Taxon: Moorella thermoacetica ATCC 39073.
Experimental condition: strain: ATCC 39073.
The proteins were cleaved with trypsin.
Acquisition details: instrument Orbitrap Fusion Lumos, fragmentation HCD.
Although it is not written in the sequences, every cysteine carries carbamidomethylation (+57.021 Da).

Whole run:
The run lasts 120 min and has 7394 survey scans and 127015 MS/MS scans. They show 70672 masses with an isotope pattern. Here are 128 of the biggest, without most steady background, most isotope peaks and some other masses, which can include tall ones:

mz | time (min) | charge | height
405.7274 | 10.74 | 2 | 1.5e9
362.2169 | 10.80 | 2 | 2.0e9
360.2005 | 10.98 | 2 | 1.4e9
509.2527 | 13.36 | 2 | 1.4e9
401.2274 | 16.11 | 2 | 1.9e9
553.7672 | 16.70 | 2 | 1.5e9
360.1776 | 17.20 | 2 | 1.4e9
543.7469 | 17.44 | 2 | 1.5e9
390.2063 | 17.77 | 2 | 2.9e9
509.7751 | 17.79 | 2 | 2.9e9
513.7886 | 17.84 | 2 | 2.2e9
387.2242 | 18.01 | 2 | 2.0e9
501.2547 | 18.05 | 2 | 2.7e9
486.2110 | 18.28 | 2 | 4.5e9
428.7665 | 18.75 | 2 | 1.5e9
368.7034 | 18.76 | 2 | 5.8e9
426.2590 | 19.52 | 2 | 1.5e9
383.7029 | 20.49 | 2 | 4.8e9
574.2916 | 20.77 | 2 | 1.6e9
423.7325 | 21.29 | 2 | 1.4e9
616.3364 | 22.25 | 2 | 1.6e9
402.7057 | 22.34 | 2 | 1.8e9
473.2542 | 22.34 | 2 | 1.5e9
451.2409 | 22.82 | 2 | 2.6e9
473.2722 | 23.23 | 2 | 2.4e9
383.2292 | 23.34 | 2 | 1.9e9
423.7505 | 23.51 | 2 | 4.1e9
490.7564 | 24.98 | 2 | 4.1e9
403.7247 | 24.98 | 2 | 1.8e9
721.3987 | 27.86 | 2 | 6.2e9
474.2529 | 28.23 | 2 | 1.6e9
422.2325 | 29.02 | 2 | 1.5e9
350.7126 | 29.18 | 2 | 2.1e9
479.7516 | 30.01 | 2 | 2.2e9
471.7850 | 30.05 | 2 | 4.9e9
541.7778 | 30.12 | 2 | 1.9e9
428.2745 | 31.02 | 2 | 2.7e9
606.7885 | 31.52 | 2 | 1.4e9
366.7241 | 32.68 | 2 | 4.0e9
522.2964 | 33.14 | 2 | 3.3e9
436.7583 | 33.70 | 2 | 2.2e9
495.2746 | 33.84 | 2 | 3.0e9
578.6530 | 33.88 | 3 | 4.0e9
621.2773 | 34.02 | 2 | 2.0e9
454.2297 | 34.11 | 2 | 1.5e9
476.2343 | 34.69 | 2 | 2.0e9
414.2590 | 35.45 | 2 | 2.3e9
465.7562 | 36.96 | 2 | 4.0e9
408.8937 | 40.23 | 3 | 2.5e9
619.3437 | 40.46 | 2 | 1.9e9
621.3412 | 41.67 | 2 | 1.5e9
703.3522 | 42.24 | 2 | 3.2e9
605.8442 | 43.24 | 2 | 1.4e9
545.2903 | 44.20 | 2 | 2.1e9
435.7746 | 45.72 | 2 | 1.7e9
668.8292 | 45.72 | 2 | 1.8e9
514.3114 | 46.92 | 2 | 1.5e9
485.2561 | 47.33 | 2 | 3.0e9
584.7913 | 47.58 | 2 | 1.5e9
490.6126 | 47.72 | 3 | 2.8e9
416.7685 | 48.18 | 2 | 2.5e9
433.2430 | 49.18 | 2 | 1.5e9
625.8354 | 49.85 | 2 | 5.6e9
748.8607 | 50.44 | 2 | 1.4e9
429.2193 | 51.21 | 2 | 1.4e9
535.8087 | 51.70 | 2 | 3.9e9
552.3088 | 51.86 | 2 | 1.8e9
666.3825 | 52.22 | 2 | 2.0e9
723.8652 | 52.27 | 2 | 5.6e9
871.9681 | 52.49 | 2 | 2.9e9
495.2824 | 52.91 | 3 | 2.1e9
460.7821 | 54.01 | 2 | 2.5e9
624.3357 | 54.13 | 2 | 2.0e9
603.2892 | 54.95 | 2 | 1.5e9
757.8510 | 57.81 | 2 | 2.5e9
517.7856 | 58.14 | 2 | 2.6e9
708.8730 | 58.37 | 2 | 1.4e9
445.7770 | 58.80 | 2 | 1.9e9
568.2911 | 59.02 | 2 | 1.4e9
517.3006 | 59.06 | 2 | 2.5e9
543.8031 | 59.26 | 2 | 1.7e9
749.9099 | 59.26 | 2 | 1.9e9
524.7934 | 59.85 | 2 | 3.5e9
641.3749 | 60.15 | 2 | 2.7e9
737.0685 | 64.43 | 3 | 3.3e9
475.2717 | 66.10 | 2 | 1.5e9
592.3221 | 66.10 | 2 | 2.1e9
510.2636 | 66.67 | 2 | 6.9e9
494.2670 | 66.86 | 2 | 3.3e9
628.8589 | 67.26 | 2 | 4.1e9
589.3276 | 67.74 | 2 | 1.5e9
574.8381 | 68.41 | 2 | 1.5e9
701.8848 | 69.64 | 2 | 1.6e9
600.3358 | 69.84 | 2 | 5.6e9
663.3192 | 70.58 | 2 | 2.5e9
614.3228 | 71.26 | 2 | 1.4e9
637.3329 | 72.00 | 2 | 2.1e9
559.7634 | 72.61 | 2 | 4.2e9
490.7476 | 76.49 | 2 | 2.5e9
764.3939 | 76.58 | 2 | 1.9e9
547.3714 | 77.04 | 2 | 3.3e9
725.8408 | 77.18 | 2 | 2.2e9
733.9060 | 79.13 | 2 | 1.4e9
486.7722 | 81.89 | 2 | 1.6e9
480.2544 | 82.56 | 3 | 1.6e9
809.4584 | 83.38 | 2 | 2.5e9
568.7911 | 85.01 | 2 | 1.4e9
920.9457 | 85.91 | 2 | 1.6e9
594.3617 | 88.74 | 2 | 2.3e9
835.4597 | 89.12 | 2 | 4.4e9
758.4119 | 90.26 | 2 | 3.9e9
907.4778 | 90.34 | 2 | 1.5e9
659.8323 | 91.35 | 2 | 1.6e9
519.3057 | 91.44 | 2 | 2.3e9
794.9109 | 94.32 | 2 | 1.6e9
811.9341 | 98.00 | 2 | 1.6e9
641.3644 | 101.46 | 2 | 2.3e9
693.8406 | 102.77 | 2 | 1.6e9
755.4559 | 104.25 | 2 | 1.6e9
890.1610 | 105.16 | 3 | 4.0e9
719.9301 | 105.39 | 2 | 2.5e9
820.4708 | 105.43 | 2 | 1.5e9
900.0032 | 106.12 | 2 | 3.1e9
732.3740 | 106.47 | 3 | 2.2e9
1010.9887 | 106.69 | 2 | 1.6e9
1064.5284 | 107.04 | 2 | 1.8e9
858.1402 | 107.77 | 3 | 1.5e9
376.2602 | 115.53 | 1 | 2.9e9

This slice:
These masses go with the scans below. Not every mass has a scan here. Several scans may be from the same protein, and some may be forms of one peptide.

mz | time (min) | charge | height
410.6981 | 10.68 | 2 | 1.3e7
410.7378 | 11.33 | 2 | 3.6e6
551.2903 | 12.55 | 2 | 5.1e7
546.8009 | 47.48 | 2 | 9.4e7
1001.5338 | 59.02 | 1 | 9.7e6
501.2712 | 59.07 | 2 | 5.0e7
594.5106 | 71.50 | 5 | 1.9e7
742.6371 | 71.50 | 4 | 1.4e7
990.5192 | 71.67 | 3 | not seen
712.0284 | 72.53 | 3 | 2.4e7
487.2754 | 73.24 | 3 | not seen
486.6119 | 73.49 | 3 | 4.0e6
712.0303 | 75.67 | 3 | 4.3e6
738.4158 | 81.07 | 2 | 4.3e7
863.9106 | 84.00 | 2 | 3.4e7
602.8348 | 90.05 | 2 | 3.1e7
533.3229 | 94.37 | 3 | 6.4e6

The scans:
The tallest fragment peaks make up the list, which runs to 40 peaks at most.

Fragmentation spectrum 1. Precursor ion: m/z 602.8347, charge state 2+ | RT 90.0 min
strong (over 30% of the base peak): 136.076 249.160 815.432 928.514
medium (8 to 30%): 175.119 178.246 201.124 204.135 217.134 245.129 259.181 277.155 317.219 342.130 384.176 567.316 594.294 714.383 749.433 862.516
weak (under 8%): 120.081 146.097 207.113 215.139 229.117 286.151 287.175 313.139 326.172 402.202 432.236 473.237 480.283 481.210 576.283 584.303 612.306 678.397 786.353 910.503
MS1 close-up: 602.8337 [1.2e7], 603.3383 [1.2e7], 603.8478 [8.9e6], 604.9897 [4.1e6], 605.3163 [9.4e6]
Fragment ions: 204.135: y2; 317.219: y3; 480.283: y4; 567.316: y5; 714.383: y6; 815.432: y7; 928.514: y8; 277.155: b2; 910.503: y8-H2O; 249.160: a2; 215.139: internal LT; 120.081: immonium F; 136.076: immonium Y
Proposed sequence: YILTFSYLGK (prob. 99%)

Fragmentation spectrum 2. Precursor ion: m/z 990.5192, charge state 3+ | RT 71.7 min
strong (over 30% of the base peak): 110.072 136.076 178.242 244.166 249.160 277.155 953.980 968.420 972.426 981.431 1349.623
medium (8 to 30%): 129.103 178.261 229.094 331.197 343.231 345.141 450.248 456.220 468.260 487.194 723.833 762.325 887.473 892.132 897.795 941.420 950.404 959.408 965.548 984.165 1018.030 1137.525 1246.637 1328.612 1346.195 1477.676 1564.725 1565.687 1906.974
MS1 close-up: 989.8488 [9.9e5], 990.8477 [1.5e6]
Fragment ions: 244.166: y2; 331.197: y3; 468.260: y4; 965.548: y9; 1906.974: y18; 953.980: y18^2+; 1018.030: y19^2+; 1246.637: y23^2+; 1346.195: y25^2+; 897.795: y25^3+; 277.155: b2; 129.103: y1-H2O; 450.248: y4-H2O; 249.160: a2; 984.165: prec-NH3^3+; 345.141: internal TNE; 487.194: internal HYAD; 110.072: immonium H; 136.076: immonium Y
Proposed sequence: YIAQTNELKPGGTSIEHYADVLVHSPK at M+2 (prob. 90%)

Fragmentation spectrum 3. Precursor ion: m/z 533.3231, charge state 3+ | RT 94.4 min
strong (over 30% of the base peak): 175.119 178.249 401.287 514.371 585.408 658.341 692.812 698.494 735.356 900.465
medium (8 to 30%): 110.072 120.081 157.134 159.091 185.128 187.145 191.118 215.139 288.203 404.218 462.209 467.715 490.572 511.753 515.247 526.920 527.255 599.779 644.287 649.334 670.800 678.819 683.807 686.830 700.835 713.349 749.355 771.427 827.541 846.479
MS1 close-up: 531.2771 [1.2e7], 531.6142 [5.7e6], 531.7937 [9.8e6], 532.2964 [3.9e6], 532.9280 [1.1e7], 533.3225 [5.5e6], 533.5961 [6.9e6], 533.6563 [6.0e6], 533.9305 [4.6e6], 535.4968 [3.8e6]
Fragment ions: 175.119: y1; 288.203: y2; 401.287: y3; 514.371: y4; 585.408: y5; 698.494: y6; 827.541: y7; 215.139: b2; 658.341: b6; 771.427: b7; 900.465: b8; 187.145: a2; 157.134: internal AL-CO; 185.128: internal AL
Proposed sequence: LTDKEALELAIILR (prob. 99%)

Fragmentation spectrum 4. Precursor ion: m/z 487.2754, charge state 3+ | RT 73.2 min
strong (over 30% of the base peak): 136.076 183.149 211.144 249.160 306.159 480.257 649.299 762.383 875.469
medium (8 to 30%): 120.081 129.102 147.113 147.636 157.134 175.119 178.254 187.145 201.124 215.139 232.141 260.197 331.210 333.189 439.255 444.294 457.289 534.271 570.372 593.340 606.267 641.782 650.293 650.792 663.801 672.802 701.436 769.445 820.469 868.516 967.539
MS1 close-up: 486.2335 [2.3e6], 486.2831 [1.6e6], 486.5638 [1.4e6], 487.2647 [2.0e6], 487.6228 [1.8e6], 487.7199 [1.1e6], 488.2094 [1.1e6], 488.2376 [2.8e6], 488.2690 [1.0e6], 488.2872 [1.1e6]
Fragment ions: 175.119: y1; 457.289: y4; 570.372: y5; 820.469: y7; 967.539: y8; 249.160: a2; 120.081: immonium F; 136.076: immonium Y
Proposed sequence: YILTFSYLGKPR at M+2 (prob. 70%)

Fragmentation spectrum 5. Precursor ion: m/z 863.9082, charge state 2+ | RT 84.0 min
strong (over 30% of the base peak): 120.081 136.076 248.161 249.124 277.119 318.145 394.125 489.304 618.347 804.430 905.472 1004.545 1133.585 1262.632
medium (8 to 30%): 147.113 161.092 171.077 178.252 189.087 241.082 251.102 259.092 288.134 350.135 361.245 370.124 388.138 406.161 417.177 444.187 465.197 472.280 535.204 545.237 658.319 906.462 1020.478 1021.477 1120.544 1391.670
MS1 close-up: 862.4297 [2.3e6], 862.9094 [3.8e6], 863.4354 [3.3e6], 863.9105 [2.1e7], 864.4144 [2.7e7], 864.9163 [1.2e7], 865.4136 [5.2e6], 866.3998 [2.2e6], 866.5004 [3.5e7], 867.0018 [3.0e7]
Fragment ions: 147.113: y1; 248.161: y2; 361.245: y3; 489.304: y4; 618.347: y5; 804.430: y6; 905.472: y7; 1004.545: y8; 1133.585: y9; 1262.632: y10; 1391.670: y11; 189.087: b2; 465.197: b4; 472.280: y4-NH3; 171.077: b2-H2O; 318.145: b3-H2O; 161.092: a2; 241.082: internal EE-H2O; 249.124: internal TF; 259.092: internal EE; 277.119: internal FE; 288.134: internal TW; 370.124: internal EEE-H2O; 388.138: internal EEE; 406.161: internal FEE; 417.177: internal TWE; 444.187: internal WEQ; 535.204: internal FEEE; 545.237: internal TWEQ; 120.081: immonium F
Proposed sequence: STFEEEVTWEQITK (prob. 90%)

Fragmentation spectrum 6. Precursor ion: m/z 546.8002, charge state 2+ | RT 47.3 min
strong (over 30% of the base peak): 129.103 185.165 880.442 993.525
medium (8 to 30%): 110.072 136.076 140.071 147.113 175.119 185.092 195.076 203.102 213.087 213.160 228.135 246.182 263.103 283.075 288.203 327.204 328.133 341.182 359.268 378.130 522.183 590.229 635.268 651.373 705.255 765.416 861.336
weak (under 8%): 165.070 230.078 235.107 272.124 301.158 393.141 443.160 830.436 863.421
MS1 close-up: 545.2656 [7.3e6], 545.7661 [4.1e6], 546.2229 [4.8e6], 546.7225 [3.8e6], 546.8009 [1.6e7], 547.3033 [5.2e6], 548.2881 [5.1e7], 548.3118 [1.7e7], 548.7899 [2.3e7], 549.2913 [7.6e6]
Fragment ions: 147.113: y1; 246.182: y2; 359.268: y3; 651.373: y5; 765.416: y6; 880.442: y7; 993.525: y8; 213.160: b2; 129.103: y1-H2O; 863.421: y7-NH3; 185.165: a2; 230.078: internal DN; 393.141: internal DNY; 522.183: internal DNYE; 136.076: immonium Y
Proposed sequence: VLDNYEIVK (prob. 99%)

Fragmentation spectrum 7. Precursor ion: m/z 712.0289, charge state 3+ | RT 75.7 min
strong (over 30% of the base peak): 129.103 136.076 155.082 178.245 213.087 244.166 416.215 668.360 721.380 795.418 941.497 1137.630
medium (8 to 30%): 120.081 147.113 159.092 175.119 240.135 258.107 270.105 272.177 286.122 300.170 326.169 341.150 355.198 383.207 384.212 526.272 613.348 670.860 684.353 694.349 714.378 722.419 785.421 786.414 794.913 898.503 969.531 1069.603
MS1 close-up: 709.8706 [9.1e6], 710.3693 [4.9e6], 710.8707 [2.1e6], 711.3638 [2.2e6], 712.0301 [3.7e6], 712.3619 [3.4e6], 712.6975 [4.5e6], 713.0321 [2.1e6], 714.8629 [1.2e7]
Fragment ions: 147.113: y1; 244.166: y2; 941.497: y8; 1069.603: y9; 613.348: y11^2+; 670.860: y12^2+; 721.380: y13^2+; 794.913: y14^2+; 129.103: y1-H2O; 355.198: y3-H2O; 786.414: y14-NH3^2+; 326.169: internal PDI; 120.081: immonium F; 136.076: immonium Y; 795.418: y14^2+ iso1
Proposed sequence: YGPDIFTDGVKPQLTEEPK (prob. 90%)

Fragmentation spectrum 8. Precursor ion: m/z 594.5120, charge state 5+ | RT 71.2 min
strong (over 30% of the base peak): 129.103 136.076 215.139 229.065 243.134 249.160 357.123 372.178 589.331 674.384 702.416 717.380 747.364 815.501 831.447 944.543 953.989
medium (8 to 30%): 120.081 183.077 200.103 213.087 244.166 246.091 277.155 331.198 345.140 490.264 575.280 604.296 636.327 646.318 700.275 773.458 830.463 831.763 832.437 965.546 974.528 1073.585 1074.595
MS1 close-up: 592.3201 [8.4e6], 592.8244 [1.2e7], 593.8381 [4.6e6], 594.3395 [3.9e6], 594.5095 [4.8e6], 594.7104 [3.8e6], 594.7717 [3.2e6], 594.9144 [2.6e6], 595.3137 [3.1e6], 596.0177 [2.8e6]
Fragment ions: 244.166: y2; 331.198: y3; 965.546: y9; 953.989: y18^2+; 636.327: y18^3+; 277.155: b2; 129.103: y1-H2O; 249.160: a2; 345.140: internal TNE; 136.076: immonium Y
Proposed sequence: YIAQTNELKPGGTSIEHYADVLVHSPK at M+1 (prob. 90%)

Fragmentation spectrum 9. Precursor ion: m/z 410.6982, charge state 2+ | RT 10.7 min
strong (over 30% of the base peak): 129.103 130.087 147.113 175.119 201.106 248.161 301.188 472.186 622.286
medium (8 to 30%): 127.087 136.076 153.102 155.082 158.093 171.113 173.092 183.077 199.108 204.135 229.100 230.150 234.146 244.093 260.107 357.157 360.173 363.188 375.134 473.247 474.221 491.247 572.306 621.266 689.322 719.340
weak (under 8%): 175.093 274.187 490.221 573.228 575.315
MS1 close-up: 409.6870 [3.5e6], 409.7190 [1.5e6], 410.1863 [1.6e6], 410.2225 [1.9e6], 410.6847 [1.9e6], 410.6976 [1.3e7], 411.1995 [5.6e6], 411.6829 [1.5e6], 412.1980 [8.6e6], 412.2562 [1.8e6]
Fragment ions: 147.113: y1; 248.161: y2; 363.188: y3; 491.247: y4; 622.286: y5; 719.340: y6; 360.173: y6^2+; 199.108: b2; 129.103: y1-H2O; 130.087: y1-NH3; 230.150: y2-H2O; 474.221: y4-NH3; 171.113: a2; 201.106: internal PM-CO; 229.100: internal PM; 244.093: internal QD; 260.107: internal MQ; 357.157: internal PMQ; 375.134: internal MQD; 472.186: internal PMQD
Proposed sequence: TPMQDTK (prob. 99%)

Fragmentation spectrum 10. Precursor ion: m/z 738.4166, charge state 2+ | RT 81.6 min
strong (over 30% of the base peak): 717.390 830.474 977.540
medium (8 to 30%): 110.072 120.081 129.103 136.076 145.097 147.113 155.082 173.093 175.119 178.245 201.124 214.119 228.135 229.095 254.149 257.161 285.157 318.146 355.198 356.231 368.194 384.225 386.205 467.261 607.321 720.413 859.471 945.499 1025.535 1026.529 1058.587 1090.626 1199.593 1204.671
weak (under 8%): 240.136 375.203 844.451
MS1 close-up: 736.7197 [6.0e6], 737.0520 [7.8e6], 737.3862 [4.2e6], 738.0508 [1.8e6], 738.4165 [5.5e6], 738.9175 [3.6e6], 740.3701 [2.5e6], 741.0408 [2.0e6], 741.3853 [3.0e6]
Fragment ions: 175.119: y1; 717.390: y7; 830.474: y8; 977.540: y9; 1090.626: y10; 1204.671: y11; 173.093: b2; 386.205: b4; 155.082: b2-H2O; 254.149: b3-H2O; 368.194: b4-H2O; 145.097: a2; 201.124: internal IS; 214.119: internal VN; 228.135: internal NL; 285.157: internal AVN; 375.203: internal NLF; 120.081: immonium F
Proposed sequence: TAVNLFIPTSGISR (prob. 99%)

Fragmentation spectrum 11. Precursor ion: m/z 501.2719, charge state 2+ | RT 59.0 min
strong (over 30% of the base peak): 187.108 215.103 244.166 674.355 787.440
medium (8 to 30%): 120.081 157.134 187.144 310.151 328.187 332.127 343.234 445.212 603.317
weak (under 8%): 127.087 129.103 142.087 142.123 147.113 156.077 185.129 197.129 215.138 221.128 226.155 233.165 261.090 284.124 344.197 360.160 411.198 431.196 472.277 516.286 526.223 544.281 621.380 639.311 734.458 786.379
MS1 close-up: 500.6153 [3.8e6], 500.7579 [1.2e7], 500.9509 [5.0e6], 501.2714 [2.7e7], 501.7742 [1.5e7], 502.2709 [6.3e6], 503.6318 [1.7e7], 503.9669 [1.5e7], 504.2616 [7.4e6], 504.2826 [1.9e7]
Fragment ions: 147.113: y1; 244.166: y2; 343.234: y3; 472.277: y4; 603.317: y5; 674.355: y6; 787.440: y7; 215.103: b2; 328.187: b3; 129.103: y1-H2O; 226.155: y2-H2O; 187.108: a2; 157.134: internal LA-CO; 185.129: internal LA; 197.129: internal VP; 261.090: internal ME; 332.127: internal AME; 360.160: internal MEV; 431.196: internal AMEV; 445.212: internal LAME
Proposed sequence: DVLAMEVPK (prob. 99%)

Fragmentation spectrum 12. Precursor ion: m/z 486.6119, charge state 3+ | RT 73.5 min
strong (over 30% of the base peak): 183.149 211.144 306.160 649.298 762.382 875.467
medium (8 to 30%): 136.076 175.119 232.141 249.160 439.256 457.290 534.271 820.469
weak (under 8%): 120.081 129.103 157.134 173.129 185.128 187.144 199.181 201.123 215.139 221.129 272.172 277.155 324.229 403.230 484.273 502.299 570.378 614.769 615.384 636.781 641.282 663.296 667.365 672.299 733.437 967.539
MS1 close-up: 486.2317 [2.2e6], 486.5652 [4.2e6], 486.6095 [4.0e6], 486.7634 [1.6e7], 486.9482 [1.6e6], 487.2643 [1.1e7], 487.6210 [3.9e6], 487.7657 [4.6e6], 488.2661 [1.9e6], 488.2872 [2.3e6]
Compared with scan 1, this peptide measures about 253.16 Da heavier. Shared peaks include that scan's b2. Shifted by that mass: scan 1's y2 to 457.290 (y4 here), y3 to 570.378 (y5 here), y4 to 733.437 (y6 here), y5 to 820.469 (y7 here), y6 to 967.539 (y8 here).
Fragment ions: 175.119: y1; 272.172: y2; 457.290: y4; 570.378: y5; 733.437: y6; 820.469: y7; 967.539: y8; 484.273: y8^2+; 277.155: b2; 249.160: a2; 120.081: immonium F; 136.076: immonium Y
Proposed sequence: YILTFSYLGKPR (prob. 99%)

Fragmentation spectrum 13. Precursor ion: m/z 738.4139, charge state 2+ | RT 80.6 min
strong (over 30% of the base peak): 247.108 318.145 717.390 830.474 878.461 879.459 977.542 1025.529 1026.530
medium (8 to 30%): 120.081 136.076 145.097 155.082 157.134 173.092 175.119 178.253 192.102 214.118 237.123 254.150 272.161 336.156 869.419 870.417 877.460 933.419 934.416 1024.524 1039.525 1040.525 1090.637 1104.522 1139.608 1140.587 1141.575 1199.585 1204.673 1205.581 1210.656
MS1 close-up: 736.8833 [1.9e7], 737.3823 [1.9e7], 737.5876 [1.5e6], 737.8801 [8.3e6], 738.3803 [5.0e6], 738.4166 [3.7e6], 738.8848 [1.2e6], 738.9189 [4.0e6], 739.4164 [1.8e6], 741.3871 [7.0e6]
Same precursor as scan 10. Shared peaks include scan 10's b2, y1, y7, y8, y9, y10 and y11.
Fragment ions: 175.119: y1; 717.390: y7; 830.474: y8; 977.542: y9; 1090.637: y10; 1204.673: y11; 173.092: b2; 272.161: b3; 155.082: b2-H2O; 254.150: b3-H2O; 145.097: a2; 120.081: immonium F
Proposed sequence: TAVNLFIPTSGISR (prob. 99%)

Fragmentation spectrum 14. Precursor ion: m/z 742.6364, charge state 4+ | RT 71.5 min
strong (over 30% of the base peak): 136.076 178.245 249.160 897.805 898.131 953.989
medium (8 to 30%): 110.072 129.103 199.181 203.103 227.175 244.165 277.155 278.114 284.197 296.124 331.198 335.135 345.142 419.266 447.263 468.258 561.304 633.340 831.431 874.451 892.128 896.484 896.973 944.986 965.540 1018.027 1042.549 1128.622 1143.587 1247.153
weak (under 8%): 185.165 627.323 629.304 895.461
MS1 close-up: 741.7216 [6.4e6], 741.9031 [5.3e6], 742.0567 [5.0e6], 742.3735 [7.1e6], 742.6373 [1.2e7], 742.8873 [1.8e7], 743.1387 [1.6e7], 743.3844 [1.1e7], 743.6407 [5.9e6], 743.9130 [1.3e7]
Fragment ions: 244.165: y2; 331.198: y3; 468.258: y4; 965.540: y9; 1128.622: y10; 633.340: y11^2+; 953.989: y18^2+; 1018.027: y19^2+; 831.431: y23^3+; 897.805: y25^3+; 277.155: b2; 129.103: y1-H2O; 944.986: y18-H2O^2+; 249.160: a2; 345.142: internal TNE; 110.072: immonium H; 136.076: immonium Y
Proposed sequence: YIAQTNELKPGGTSIEHYADVLVHSPK (prob. 90%)

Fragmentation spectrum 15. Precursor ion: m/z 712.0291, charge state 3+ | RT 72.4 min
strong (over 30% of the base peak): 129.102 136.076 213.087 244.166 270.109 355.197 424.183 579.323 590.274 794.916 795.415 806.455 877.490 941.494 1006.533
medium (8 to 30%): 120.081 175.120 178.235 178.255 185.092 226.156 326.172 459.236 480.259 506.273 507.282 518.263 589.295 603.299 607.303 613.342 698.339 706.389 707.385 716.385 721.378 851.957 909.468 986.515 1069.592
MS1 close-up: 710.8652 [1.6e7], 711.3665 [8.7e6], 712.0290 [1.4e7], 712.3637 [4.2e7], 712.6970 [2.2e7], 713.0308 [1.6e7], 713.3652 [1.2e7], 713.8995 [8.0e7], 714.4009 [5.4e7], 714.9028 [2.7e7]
Same precursor as scan 7, but 3 min earlier. Recurring here: scan 7's y2, y8, y9, y11^2+, y13^2+ and y14^2+.
Fragment ions: 244.166: y2; 603.299: y5; 716.385: y6; 941.494: y8; 1069.592: y9; 613.342: y11^2+; 721.378: y13^2+; 794.916: y14^2+; 129.102: y1-H2O; 226.156: y2-H2O; 355.197: y3-H2O; 270.109: internal GPD; 326.172: internal PDI; 698.339: internal PQLTEE; 120.081: immonium F; 136.076: immonium Y; 795.415: y14^2+ iso1
Proposed sequence: YGPDIFTDGVKPQLTEEPK (prob. 90%)

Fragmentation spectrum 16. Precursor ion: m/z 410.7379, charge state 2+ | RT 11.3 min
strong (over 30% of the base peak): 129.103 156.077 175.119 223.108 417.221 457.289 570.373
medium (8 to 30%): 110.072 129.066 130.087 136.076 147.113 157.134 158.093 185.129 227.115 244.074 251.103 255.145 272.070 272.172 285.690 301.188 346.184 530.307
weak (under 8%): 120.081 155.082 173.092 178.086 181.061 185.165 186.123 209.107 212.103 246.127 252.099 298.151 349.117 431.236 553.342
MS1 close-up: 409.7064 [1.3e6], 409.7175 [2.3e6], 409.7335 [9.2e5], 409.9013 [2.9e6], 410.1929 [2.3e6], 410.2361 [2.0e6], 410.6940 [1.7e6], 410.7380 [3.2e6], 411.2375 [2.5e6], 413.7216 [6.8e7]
Relative to scan 12, this peptide measures about 637.35 Da lighter. The peaks in common include that scan's y1, y2, y4 and y5.
Fragment ions: 175.119: y1; 272.172: y2; 457.289: y4; 570.373: y5; 285.690: y5^2+; 251.103: b2; 158.093: y1-NH3; 255.145: y2-NH3; 553.342: y5-NH3; 223.108: a2; 186.123: internal GK; 136.076: immonium Y
Proposed sequence: SYLGKPR (prob. 90%)

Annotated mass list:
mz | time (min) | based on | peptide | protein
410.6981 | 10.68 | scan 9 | TPMQDTK | Uncharacterized protein (Q2RLI9)
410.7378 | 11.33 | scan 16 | SYLGKPR | Uncharacterized protein (Q2RLI9)
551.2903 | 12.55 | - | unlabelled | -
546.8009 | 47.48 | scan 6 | VLDNYEIVK | Uncharacterized protein (Q2RLI9)
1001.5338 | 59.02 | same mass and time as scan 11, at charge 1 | DVLAMEVPK | Uncharacterized protein (Q2RLI9)
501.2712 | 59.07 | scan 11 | DVLAMEVPK | Uncharacterized protein (Q2RLI9)
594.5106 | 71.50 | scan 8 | YIAQTNELKPGGTSIEHYADVLVHSPK at M+1 | Uncharacterized protein (Q2RLI9)
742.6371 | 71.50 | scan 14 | YIAQTNELKPGGTSIEHYADVLVHSPK | Uncharacterized protein (Q2RLI9)
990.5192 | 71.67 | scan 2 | YIAQTNELKPGGTSIEHYADVLVHSPK at M+2 | Uncharacterized protein (Q2RLI9)
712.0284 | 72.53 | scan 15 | YGPDIFTDGVKPQLTEEPK | Uncharacterized protein (Q2RLI9)
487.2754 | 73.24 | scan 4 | YILTFSYLGKPR at M+2 (uncertain) | Uncharacterized protein (Q2RLI9), if the peptide is right
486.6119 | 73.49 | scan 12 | YILTFSYLGKPR | Uncharacterized protein (Q2RLI9)
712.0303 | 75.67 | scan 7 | YGPDIFTDGVKPQLTEEPK | Uncharacterized protein (Q2RLI9)
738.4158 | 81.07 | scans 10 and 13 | TAVNLFIPTSGISR | Uncharacterized protein (Q2RLI9)
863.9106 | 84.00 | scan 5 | STFEEEVTWEQITK | Uncharacterized protein (Q2RLI9)
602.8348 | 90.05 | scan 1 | YILTFSYLGK | Uncharacterized protein (Q2RLI9)
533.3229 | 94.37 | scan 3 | LTDKEALELAIILR | Uncharacterized protein (Q2RLI9)

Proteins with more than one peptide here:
- Scans 1, 2, 3, 5, 6, 7, 8, 9, 10, 11, 12, 13, 14, 15 and 16: 11 peptides of Uncharacterized protein (Moth_0366, Q2RLI9). These scans cover residues 7-15, 20-46, 64-77, 93-111, 122-133, 135-143, 165-171 and 186-213 of its 323 residues. Scan 4 may belong here too.